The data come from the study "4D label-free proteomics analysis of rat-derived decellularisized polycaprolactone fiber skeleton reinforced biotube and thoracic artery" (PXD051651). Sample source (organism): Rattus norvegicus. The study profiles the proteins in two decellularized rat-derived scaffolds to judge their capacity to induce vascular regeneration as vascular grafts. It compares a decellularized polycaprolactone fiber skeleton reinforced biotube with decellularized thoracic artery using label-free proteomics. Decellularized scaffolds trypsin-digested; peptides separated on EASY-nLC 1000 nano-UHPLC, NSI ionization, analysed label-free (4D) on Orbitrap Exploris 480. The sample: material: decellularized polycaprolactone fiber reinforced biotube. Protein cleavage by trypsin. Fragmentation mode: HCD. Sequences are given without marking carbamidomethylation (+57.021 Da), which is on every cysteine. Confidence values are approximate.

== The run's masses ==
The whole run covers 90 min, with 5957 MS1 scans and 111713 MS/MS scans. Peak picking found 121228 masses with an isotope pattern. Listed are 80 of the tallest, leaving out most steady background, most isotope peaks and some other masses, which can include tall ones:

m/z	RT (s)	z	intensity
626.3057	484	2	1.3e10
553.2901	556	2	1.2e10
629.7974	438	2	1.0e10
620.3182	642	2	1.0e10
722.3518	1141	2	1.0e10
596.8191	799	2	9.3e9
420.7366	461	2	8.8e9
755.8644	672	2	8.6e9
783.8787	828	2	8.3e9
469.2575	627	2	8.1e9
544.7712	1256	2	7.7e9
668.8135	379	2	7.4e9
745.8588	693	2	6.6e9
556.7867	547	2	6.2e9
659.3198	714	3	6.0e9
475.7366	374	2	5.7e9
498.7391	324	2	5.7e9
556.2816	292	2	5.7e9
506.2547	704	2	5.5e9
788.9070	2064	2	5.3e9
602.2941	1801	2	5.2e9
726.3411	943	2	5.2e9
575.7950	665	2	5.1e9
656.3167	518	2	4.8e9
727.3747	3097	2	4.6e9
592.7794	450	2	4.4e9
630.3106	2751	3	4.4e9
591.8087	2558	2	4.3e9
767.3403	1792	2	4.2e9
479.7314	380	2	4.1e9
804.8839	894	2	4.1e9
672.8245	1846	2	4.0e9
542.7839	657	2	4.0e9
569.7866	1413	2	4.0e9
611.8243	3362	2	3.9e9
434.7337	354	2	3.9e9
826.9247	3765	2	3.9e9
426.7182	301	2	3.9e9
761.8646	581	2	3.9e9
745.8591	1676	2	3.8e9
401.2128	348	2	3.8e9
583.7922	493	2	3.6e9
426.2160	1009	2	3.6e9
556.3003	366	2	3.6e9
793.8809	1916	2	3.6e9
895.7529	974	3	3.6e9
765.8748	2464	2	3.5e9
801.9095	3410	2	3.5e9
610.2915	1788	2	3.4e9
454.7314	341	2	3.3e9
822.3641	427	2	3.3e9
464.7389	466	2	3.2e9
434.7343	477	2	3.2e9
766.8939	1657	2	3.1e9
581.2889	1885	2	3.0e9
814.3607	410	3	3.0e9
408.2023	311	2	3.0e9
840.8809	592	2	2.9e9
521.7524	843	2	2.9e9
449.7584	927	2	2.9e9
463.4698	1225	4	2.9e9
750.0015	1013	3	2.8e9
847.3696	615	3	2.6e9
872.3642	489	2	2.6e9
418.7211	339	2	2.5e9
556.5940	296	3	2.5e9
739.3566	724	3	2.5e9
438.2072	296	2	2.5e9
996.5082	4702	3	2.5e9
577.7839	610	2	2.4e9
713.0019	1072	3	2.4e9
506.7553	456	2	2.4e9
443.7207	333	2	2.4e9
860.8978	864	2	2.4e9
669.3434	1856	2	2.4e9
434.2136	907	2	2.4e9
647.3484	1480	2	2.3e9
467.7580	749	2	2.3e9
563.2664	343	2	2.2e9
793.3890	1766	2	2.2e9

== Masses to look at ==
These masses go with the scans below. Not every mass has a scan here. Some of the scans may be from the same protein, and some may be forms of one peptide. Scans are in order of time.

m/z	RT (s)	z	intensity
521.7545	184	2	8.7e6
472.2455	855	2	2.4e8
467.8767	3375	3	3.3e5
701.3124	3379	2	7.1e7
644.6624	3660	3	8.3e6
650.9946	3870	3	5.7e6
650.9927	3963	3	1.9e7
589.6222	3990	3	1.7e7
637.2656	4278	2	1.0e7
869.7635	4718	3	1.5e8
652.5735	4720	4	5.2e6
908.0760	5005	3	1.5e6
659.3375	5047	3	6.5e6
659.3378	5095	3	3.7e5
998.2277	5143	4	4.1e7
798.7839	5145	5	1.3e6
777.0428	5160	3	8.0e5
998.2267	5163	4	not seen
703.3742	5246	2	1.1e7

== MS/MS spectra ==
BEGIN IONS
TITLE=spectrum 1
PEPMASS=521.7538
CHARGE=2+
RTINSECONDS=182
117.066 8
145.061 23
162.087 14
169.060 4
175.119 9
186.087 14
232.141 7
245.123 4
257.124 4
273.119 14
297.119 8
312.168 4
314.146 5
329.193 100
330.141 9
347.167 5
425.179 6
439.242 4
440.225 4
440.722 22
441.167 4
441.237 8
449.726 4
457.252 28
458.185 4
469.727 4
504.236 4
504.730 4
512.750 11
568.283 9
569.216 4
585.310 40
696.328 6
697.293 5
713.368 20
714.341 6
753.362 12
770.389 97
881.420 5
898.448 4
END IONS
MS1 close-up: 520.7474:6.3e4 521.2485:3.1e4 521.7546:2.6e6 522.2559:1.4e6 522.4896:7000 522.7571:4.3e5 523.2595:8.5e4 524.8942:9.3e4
Assignment: SGQGQQQPGR
Confidence in the match: secure, 99%
Other possibilities: -
Ion assignments:
| m/z | ion |
|---|---|
| 117.066 | a2 |
| 145.061 | b2 |
| 175.119 | y1 |
| 186.087 | int. GQ |
| 232.141 | y2 |
| 245.123 | a3 |
| 257.124 | int. QQ |
| 273.119 | b3 |
| 312.168 | y3-NH3 |
| 314.146 | int. QGQ |
| 329.193 | y3 |
| 330.141 | b4 |
| 439.242 | y4-H2O |
| 440.225 | y4-NH3 |
| 449.726 | y8++ |
| 457.252 | y4 |
| 469.727 | y9-NH3++ |
| 512.750 | p-H2O++ |
| 568.283 | y5-NH3 |
| 585.310 | y5 |
| 697.293 | b7-NH3 |
| 713.368 | y6 |
| 753.362 | y7-NH3 |
| 770.389 | y7 |
| 881.420 | y8-NH3 |
| 898.448 | y8 |

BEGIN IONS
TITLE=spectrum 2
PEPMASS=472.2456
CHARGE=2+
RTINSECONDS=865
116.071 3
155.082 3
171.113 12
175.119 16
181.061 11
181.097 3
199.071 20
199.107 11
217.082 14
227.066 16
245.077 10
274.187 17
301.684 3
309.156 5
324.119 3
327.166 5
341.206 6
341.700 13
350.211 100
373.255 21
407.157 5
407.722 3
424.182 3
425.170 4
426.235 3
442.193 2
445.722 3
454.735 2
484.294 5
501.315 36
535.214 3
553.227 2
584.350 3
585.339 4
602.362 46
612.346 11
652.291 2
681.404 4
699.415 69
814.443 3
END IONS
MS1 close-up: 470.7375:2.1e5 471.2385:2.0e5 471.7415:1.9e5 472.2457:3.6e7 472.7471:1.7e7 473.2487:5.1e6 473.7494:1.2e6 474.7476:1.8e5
Assignment: EDPTQVVR
Confidence in the match: secure, 99%
Other possibilities: -
Ion assignments:
| m/z | ion |
|---|---|
| 171.113 | int. PT-CO |
| 175.119 | y1 |
| 181.097 | int. PT-H2O |
| 199.107 | int. PT |
| 217.082 | a2 |
| 227.066 | b2-H2O |
| 245.077 | b2 |
| 274.187 | y2 |
| 301.684 | y5++ |
| 309.156 | int. PTQ-H2O |
| 324.119 | b3-H2O |
| 327.166 | int. PTQ |
| 341.206 | y6-H2O++ |
| 341.700 | y6-NH3++ |
| 350.211 | y6++ |
| 373.255 | y3 |
| 407.722 | y7++ |
| 425.170 | b4-H2O |
| 426.235 | int. PTQV |
| 442.193 | int. DPTQ |
| 501.315 | y4 |
| 553.227 | b5-H2O |
| 584.350 | y5-H2O |
| 585.339 | y5-NH3 |
| 602.362 | y5 |
| 652.291 | b6-H2O |
| 681.404 | y6-H2O |
| 699.415 | y6 |
| 814.443 | y7 |

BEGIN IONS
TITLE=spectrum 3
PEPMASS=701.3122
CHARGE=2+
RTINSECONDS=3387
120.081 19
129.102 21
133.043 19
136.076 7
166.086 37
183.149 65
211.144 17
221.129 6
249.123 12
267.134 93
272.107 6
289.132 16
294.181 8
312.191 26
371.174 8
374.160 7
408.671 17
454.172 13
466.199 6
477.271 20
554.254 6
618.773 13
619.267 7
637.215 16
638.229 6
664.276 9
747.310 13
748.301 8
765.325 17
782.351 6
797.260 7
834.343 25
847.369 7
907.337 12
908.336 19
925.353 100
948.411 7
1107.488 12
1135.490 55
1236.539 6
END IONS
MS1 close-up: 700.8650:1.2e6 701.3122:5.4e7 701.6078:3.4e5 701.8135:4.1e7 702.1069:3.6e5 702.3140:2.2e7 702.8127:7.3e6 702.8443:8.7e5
Assignment: KCPDYTCPITF
Confidence in the match: secure, 99%
Other possibilities: -
Ion assignments:
| m/z | ion |
|---|---|
| 120.081 | imm(F) |
| 133.043 | imm(C(cam)) |
| 136.076 | imm(Y) |
| 166.086 | y1 |
| 183.149 | int. PI-CO |
| 211.144 | int. PI |
| 249.123 | y2-H2O |
| 267.134 | y2 |
| 272.107 | b2-NH3 |
| 289.132 | b2 |
| 294.181 | int. PIT-H2O |
| 312.191 | int. PIT |
| 371.174 | int. CPI |
| 374.160 | b6-H2O++ |
| 454.172 | b7-H2O++ |
| 477.271 | y4 |
| 618.773 | b10++ |
| 664.276 | b5 |
| 747.310 | b6-H2O |
| 748.301 | b6-NH3 |
| 765.325 | b6 |
| 907.337 | b7-H2O |
| 908.336 | b7-NH3 |
| 925.353 | b7 |
| 1135.490 | b9 |
| 1236.539 | b10 |

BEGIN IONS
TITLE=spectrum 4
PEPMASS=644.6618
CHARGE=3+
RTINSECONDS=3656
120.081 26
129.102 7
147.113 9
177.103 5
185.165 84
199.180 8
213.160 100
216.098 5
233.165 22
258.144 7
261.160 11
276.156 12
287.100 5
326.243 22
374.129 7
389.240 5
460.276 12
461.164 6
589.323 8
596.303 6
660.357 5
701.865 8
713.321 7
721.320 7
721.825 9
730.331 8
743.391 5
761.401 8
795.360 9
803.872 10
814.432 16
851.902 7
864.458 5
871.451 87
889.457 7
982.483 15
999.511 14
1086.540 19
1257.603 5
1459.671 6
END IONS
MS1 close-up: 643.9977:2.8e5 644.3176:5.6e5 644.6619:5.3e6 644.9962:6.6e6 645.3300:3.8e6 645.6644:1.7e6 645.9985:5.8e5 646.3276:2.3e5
Assignment: unknown

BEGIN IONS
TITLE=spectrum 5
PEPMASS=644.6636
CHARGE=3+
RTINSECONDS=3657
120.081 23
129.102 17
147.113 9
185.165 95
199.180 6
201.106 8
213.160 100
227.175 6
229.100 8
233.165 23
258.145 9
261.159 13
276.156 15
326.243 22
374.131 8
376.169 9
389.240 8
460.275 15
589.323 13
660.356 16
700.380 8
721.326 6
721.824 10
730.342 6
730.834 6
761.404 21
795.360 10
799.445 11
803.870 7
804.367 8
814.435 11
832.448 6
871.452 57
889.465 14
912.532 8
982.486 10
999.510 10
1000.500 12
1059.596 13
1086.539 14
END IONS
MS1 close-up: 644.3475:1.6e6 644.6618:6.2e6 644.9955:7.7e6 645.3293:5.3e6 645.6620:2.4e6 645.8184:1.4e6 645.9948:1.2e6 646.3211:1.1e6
Assignment: none found

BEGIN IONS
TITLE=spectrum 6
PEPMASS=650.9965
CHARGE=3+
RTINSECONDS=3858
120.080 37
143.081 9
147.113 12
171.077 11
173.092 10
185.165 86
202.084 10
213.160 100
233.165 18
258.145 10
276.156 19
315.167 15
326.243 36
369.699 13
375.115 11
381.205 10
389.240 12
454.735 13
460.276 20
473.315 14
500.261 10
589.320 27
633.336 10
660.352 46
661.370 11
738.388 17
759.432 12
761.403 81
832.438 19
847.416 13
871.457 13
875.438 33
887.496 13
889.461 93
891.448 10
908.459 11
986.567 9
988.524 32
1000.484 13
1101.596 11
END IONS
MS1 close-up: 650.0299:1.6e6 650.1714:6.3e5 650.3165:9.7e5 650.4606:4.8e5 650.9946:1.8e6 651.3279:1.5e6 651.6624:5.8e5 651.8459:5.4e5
Assignment: VLLFSDGN(deam)SQGATAEAIEK
Confidence in the match: uncertain, 60%
Other possibilities: VLLFSDGNSQGATAEAIEK at M+1 [outside chance, 35%]
A deamidated peptide is hard to tell from a heavier isotope of the unmodified one.
Ion assignments, taking the likeliest candidate:
| m/z | ion |
|---|---|
| 120.080 | imm(F) |
| 147.113 | y1 |
| 173.092 | int. AT |
| 185.165 | a2 |
| 213.160 | b2 |
| 258.145 | y2-H2O |
| 276.156 | y2 |
| 326.243 | b3 |
| 375.115 | int. SDGN(deam) |
| 381.205 | y7++ |
| 389.240 | y3 |
| 460.276 | y4 |
| 473.315 | b4 |
| 500.261 | y10-H2O++ |
| 589.320 | y5 |
| 660.352 | y6 |
| 761.403 | y7 |
| 832.438 | y8 |
| 847.416 | b8 |
| 871.457 | y9-H2O |
| 889.461 | y9 |
| 1000.484 | y10-NH3 |

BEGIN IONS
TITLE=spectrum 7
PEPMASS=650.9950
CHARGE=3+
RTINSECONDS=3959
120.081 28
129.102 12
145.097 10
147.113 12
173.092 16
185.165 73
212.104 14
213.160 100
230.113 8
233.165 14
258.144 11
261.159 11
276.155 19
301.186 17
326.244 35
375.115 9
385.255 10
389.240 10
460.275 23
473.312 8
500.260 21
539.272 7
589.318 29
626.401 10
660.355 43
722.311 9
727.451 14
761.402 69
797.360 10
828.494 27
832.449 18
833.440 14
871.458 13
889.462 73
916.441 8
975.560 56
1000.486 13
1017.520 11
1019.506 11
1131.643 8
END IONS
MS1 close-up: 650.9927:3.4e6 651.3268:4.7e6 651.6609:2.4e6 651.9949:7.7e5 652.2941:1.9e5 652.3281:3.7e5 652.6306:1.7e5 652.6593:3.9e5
Assignment: VLLFSDGN(deam)SQGATAEAIEK
Confidence in the match: favoured, 75%
Other possibilities: VLLFSDGNSQGATAEAIEK at M+1 [outside chance, 15%]
A deamidated peptide is hard to tell from a heavier isotope of the unmodified one.
Ion assignments, taking the likeliest candidate:
| m/z | ion |
|---|---|
| 120.081 | imm(F) |
| 129.102 | y1-H2O |
| 145.097 | int. AT-CO |
| 147.113 | y1 |
| 173.092 | int. AT |
| 185.165 | a2 |
| 212.104 | int. GAT-H2O |
| 213.160 | b2 |
| 230.113 | int. GAT |
| 233.165 | int. LF-CO |
| 258.144 | y2-H2O |
| 261.159 | int. LF |
| 276.155 | y2 |
| 326.244 | b3 |
| 375.115 | int. SDGN(deam) |
| 389.240 | y3 |
| 460.275 | y4 |
| 473.312 | b4 |
| 500.260 | y10-H2O++ |
| 589.318 | y5 |
| 660.355 | y6 |
| 761.402 | y7 |
| 871.458 | y9-H2O |
| 889.462 | y9 |
| 916.441 | b9-H2O |
| 1000.486 | y10-NH3 |
| 1017.520 | y10 |

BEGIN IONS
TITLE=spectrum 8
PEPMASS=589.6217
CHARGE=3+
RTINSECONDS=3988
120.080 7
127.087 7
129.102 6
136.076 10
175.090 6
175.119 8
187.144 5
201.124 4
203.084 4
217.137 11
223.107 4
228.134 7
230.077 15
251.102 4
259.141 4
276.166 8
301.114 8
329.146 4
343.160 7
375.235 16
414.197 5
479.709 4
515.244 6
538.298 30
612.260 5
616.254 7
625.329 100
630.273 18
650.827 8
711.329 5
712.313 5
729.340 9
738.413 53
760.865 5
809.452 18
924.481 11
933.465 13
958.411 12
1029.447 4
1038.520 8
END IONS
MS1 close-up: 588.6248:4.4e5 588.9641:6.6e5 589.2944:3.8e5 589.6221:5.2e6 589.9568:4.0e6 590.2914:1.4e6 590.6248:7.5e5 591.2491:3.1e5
Assignment: INDATDVNDALSYVTR
Confidence in the match: secure, 99%
Other possibilities: -
Ion assignments:
| m/z | ion |
|---|---|
| 136.076 | imm(Y) |
| 175.119 | y1 |
| 201.124 | int. LS |
| 223.107 | int. SY-CO |
| 228.134 | b2 |
| 230.077 | int. ND |
| 251.102 | int. SY |
| 259.141 | y2-NH3 |
| 276.166 | y2 |
| 301.114 | int. NDA |
| 329.146 | int. DVN |
| 343.160 | b3 |
| 375.235 | y3 |
| 414.197 | b4 |
| 515.244 | b5 |
| 538.298 | y4 |
| 612.260 | b6-H2O |
| 625.329 | y5 |
| 630.273 | b6 |
| 711.329 | b7-H2O |
| 712.313 | b7-NH3 |
| 729.340 | b7 |
| 738.413 | y6 |
| 809.452 | y7 |
| 924.481 | y8 |
| 958.411 | b9 |
| 1029.447 | b10 |
| 1038.520 | y9 |

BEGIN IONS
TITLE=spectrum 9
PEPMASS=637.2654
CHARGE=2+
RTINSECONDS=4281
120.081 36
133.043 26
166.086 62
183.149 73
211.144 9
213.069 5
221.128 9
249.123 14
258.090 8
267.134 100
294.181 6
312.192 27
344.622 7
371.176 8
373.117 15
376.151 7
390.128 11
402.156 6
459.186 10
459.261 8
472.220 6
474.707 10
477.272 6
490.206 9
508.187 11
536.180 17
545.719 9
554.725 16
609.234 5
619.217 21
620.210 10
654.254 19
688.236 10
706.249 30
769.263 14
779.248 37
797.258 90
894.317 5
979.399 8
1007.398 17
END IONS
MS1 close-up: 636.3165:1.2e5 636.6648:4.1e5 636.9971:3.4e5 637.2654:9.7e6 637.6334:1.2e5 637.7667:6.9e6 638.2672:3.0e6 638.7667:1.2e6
Against scan 3, the neutral mass is about 128.09 Da lighter. The peaks in common include that scan's y1, y2 and y4. Shifted by that mass: scan 3's b5 to 536.180 (b4 here), b7 to 797.258 (b6 here), b9 to 1007.398 (b8 here).
Assignment: CPDYTCPITF
Confidence in the match: secure, 99%
Other possibilities: -
Ion assignments:
| m/z | ion |
|---|---|
| 120.081 | imm(F) |
| 133.043 | a1 |
| 166.086 | y1 |
| 183.149 | int. PI-CO |
| 211.144 | int. PI |
| 249.123 | y2-H2O |
| 258.090 | b2 |
| 267.134 | y2 |
| 294.181 | int. PIT-H2O |
| 312.192 | int. PIT |
| 371.176 | int. CPI |
| 373.117 | b3 |
| 376.151 | int. PDY |
| 459.261 | y4-H2O |
| 472.220 | int. TCPI |
| 477.272 | y4 |
| 508.187 | a4 |
| 536.180 | b4 |
| 619.217 | b5-H2O |
| 769.263 | a6 |
| 779.248 | b6-H2O |
| 797.258 | b6 |
| 894.317 | b7 |
| 979.399 | a8 |
| 1007.398 | b8 |

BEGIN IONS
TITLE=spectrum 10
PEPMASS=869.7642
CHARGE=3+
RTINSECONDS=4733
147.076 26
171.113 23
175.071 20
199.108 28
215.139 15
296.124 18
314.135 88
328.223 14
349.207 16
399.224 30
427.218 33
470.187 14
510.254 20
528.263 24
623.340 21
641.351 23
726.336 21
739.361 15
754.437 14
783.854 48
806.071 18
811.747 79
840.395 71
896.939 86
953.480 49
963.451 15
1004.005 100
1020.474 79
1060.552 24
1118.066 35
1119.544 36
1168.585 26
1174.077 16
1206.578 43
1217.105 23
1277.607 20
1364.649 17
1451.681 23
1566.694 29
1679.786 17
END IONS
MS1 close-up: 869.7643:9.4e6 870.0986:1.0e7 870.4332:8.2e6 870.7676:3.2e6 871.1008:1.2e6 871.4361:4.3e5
Assignment: SSPTDITILLDSSASVGSHNFETTK
Confidence in the match: secure, 99%
Other possibilities: -
Ion assignments:
| m/z | ion |
|---|---|
| 147.076 | a2 |
| 171.113 | int. PT-CO |
| 175.071 | b2 |
| 199.108 | int. PT |
| 215.139 | int. IT |
| 296.124 | int. PTD-H2O |
| 314.135 | int. PTD |
| 328.223 | int. ITI |
| 349.207 | y3 |
| 427.218 | int. PTDI |
| 470.187 | b5-H2O |
| 528.263 | int. PTDIT |
| 641.351 | int. PTDITI |
| 726.336 | y14++ |
| 739.361 | y6 |
| 783.854 | y15++ |
| 811.747 | y23+++ |
| 840.395 | y16++ |
| 896.939 | y17++ |
| 953.480 | y18++ |
| 963.451 | y8 |
| 1004.005 | y19++ |
| 1020.474 | y9 |
| 1060.552 | y20++ |
| 1118.066 | y21++ |
| 1119.544 | y10 |
| 1168.585 | y22++ |
| 1206.578 | y11 |
| 1217.105 | y23++ |
| 1277.607 | y12 |
| 1364.649 | y13 |
| 1451.681 | y14 |
| 1566.694 | y15 |
| 1679.786 | y16 |

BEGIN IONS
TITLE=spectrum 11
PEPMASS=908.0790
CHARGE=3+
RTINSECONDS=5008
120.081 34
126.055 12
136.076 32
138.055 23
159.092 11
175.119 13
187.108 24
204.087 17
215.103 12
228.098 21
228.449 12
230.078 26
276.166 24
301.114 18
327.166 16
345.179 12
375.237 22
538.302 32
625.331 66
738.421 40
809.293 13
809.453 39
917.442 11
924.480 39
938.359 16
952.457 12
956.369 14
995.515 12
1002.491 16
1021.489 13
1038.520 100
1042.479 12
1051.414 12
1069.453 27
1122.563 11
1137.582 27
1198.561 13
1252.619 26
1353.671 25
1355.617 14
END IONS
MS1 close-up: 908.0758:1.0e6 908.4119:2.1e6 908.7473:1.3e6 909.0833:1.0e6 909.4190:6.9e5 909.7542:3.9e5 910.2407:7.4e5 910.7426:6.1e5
Relative to scan 8, this peptide measures about 955.37 Da heavier. The peaks in common include scan 8's y2, y3, y4, y5, y6, y7, y8 and y9.
Assignment: ASSVDSM(ox)DFINDATDVNDALSYVTR
Confidence in the match: secure, 99%
Other possibilities: -
Ion assignments:
| m/z | ion |
|---|---|
| 120.081 | imm(F) |
| 136.076 | imm(Y) |
| 175.119 | y1 |
| 187.108 | int. SV |
| 215.103 | int. VD |
| 228.098 | b3-H2O |
| 230.078 | int. ND |
| 276.166 | y2 |
| 301.114 | int. NDA |
| 327.166 | b4-H2O |
| 345.179 | b4 |
| 375.237 | y3 |
| 538.302 | y4 |
| 625.331 | y5 |
| 738.421 | y6 |
| 809.293 | b8 |
| 809.453 | y7 |
| 924.480 | y8 |
| 938.359 | b9-H2O |
| 956.369 | b9 |
| 1021.489 | y9-NH3 |
| 1038.520 | y9 |
| 1069.453 | b10 |
| 1137.582 | y10 |
| 1252.619 | y11 |
| 1353.671 | y12 |

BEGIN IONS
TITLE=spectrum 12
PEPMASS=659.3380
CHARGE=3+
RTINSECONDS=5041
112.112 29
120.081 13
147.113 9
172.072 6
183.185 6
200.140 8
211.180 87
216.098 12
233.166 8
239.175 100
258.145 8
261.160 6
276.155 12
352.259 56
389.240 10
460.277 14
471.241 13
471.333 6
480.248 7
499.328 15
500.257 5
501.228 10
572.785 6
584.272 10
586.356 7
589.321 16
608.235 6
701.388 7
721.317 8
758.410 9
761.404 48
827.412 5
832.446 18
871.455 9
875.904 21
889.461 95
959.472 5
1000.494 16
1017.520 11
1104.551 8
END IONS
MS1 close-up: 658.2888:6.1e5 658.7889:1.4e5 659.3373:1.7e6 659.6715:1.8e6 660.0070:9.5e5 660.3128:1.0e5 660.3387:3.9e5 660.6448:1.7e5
Assignment: (+26)-VLLFSDGNSQGATAEAIEK
Confidence in the match: probable, 90%
Other possibilities: -
Ion assignments:
| m/z | ion |
|---|---|
| 120.081 | imm(F) |
| 147.113 | y1 |
| 172.072 | int. GN |
| 211.180 | a2 |
| 216.098 | int. SQ |
| 233.166 | int. LF-CO |
| 239.175 | b2 |
| 258.145 | y2-H2O |
| 261.160 | int. LF |
| 276.155 | y2 |
| 352.259 | b3 |
| 389.240 | y3 |
| 460.277 | y4 |
| 471.333 | a4 |
| 499.328 | b4 |
| 500.257 | y10-H2O++ |
| 586.356 | b5 |
| 589.321 | y5 |
| 701.388 | b6 |
| 758.410 | b7 |
| 761.404 | y7 |
| 832.446 | y8 |
| 871.455 | y9-H2O |
| 889.461 | y9 |
| 959.472 | b9 |
| 1000.494 | y10-NH3 |
| 1017.520 | y10 |
| 1104.551 | y11 |

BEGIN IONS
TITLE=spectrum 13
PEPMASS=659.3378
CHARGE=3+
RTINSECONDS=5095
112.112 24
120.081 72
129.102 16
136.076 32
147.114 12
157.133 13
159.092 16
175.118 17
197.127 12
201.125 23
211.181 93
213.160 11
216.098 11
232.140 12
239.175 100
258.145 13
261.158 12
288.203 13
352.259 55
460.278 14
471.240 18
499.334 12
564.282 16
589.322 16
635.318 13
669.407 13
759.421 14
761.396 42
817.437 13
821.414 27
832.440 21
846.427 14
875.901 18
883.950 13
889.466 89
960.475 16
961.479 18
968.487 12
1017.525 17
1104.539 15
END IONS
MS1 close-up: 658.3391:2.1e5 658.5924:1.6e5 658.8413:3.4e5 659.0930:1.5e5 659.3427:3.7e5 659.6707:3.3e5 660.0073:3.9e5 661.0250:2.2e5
The same precursor as scan 12. The peaks in common include scan 12's y1, y4, y5, y7, y8, y9, y10 and y11.
Assignment: (+26)-VLLFSDGNSQGATAEAIEK
Confidence in the match: probable, 85%
Other possibilities: -
Ion assignments:
| m/z | ion |
|---|---|
| 120.081 | imm(F) |
| 129.102 | y1-H2O |
| 147.114 | y1 |
| 211.181 | a2 |
| 216.098 | int. SQ |
| 239.175 | b2 |
| 258.145 | y2-H2O |
| 352.259 | b3 |
| 460.278 | y4 |
| 499.334 | b4 |
| 589.322 | y5 |
| 761.396 | y7 |
| 832.440 | y8 |
| 889.466 | y9 |
| 1017.525 | y10 |
| 1104.539 | y11 |

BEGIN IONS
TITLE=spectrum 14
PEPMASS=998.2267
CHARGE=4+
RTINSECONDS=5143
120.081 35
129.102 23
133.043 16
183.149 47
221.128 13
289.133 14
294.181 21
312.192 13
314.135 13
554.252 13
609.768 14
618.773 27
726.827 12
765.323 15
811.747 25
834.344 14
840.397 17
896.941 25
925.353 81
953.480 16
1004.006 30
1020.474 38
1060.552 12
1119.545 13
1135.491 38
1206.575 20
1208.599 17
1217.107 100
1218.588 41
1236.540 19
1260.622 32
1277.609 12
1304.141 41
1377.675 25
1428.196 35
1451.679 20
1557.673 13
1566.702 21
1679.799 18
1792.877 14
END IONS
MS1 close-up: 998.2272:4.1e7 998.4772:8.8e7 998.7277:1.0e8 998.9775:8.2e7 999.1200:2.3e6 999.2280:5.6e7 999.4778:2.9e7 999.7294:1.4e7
Relative to scan 10, this peptide measures about 1382.61 Da heavier. Recurring here: that scan's y16, y16++, y17++, y18++, y19++, y20++, y23++ and y23+++. Shifted by that mass: that scan's b2 to 1557.673 (b13 here).
Assignment: KCPDYTCPITFSSPTDITILLDSSASVGSHNFETTK
Confidence in the match: secure, 99%
Other possibilities: -
Ion assignments:
| m/z | ion |
|---|---|
| 120.081 | imm(F) |
| 129.102 | y1-H2O |
| 133.043 | imm(C(cam)) |
| 289.133 | b2 |
| 294.181 | int. PIT-H2O |
| 312.192 | int. PIT |
| 314.135 | int. PTD |
| 609.768 | b10-H2O++ |
| 618.773 | b10++ |
| 765.323 | b6 |
| 811.747 | y23+++ |
| 840.397 | y16++ |
| 896.941 | y17++ |
| 925.353 | b7 |
| 953.480 | y18++ |
| 1004.006 | y19++ |
| 1020.474 | y9 |
| 1060.552 | y20++ |
| 1119.545 | y10 |
| 1135.491 | b9 |
| 1206.575 | y11 |
| 1208.599 | y23-NH3++ |
| 1217.107 | y23++ |
| 1236.540 | b10 |
| 1260.622 | y24++ |
| 1277.609 | y12 |
| 1304.141 | y25++ |
| 1377.675 | y26++ |
| 1428.196 | y27++ |
| 1451.679 | y14 |
| 1557.673 | b13 |
| 1566.702 | y15 |
| 1679.799 | y16 |
| 1792.877 | y17 |

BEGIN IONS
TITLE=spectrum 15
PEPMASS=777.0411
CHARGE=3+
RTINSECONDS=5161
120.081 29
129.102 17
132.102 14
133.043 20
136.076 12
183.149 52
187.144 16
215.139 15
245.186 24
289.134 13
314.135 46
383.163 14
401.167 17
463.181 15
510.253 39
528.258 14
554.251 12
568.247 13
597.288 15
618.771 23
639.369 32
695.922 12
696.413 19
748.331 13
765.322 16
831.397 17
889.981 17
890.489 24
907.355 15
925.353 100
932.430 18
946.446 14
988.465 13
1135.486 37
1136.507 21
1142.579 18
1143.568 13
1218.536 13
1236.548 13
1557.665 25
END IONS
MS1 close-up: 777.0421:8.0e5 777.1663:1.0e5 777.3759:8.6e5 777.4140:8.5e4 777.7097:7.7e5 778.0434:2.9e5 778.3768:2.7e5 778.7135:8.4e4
Against scan 3, this peptide measures about 927.49 Da heavier. Recurring here: scan 3's b2, b6, b7, b9, b10 and b10++.
Assignment: KCPDYTCPITFSSPTDITIL
Confidence in the match: probable, 90%
Other possibilities: -
Ion assignments:
| m/z | ion |
|---|---|
| 120.081 | imm(F) |
| 132.102 | y1 |
| 133.043 | imm(C(cam)) |
| 136.076 | imm(Y) |
| 187.144 | int. IT-CO |
| 215.139 | int. IT |
| 245.186 | y2 |
| 289.134 | b2 |
| 314.135 | int. PTD |
| 383.163 | b6++ |
| 401.167 | int. SPTD |
| 463.181 | b7++ |
| 568.247 | b9++ |
| 618.771 | b10++ |
| 765.322 | b6 |
| 907.355 | b7-H2O |
| 925.353 | b7 |
| 1135.486 | b9 |
| 1218.536 | b10-H2O |
| 1236.548 | b10 |
| 1557.665 | b13 |

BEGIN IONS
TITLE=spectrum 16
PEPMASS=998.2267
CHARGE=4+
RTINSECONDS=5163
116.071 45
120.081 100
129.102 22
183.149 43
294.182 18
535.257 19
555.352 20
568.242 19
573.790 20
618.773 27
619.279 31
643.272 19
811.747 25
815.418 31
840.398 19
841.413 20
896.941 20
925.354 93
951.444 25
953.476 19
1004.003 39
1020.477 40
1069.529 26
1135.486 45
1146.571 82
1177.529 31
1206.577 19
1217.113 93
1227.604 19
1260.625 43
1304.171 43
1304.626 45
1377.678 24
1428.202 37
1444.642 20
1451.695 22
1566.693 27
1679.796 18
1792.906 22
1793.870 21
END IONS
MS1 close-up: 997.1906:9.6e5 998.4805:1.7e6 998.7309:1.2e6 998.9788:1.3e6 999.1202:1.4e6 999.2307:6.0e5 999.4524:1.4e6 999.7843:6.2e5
The same precursor as scan 14 and at about the same time. The peaks in common include scan 14's y17++, y18++, y19++, y23++, y23+++, y24++, y26++ and y27++.
Assignment: KCPDYTCPITFSSPTDITILLDSSASVGSHNFETTK
Confidence in the match: probable, 90%
Other possibilities: -
Ion assignments:
| m/z | ion |
|---|---|
| 116.071 | y2-NH3++ |
| 120.081 | imm(F) |
| 129.102 | y1-H2O |
| 568.242 | b9++ |
| 618.773 | b10++ |
| 619.279 | b10++ 13C |
| 811.747 | y23+++ |
| 840.398 | y16++ |
| 896.941 | y17++ |
| 925.354 | b7 |
| 953.476 | y18++ |
| 1004.003 | y19++ |
| 1020.477 | y9 |
| 1135.486 | b9 |
| 1206.577 | y11 |
| 1217.113 | y23++ |
| 1260.625 | y24++ |
| 1304.626 | b23-H2O++ |
| 1377.678 | y26++ |
| 1428.202 | y27++ |
| 1451.695 | y14 |
| 1566.693 | y15 |
| 1679.796 | y16 |
| 1793.870 | y33-H2O++ |

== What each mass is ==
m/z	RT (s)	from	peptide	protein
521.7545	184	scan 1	SGQGQQQPGR	Col6a1
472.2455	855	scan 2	EDPTQVVR	Col6a1
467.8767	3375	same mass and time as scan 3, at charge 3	KCPDYTCPITF	Col6a1
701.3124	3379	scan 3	KCPDYTCPITF	Col6a1
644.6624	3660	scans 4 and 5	unknown	-
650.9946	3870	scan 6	VLLFSDGN(deam)SQGATAEAIEK (uncertain)	Col6a1
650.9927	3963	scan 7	VLLFSDGN(deam)SQGATAEAIEK (uncertain)	Col6a1
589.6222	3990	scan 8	INDATDVNDALSYVTR	Col6a1
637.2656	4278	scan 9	CPDYTCPITF	Col6a1
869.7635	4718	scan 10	SSPTDITILLDSSASVGSHNFETTK	Col6a1
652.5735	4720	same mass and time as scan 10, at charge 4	SSPTDITILLDSSASVGSHNFETTK	Col6a1
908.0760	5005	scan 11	ASSVDSM(ox)DFINDATDVNDALSYVTR	Col6a1
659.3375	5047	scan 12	(+26)-VLLFSDGNSQGATAEAIEK	Col6a1
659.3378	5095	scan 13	(+26)-VLLFSDGNSQGATAEAIEK	Col6a1
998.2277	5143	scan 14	KCPDYTCPITFSSPTDITILLDSSASVGSHNFETTK	Col6a1
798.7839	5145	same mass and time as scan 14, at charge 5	KCPDYTCPITFSSPTDITILLDSSASVGSHNFETTK	Col6a1
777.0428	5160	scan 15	KCPDYTCPITFSSPTDITIL	Col6a1
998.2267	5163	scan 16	KCPDYTCPITFSSPTDITILLDSSASVGSHNFETTK	Col6a1
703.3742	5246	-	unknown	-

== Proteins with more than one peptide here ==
- Scans 1, 2, 3, 6, 7, 8, 9, 10, 11, 12, 13, 14, 15 and 16: 10 peptides of Collagen alpha-1(VI) chain (Col6a1, D3ZUL3). These scans cover residues 820-855, 871-878, 885-894, 907-931 and 945-963 of its 1034 residues.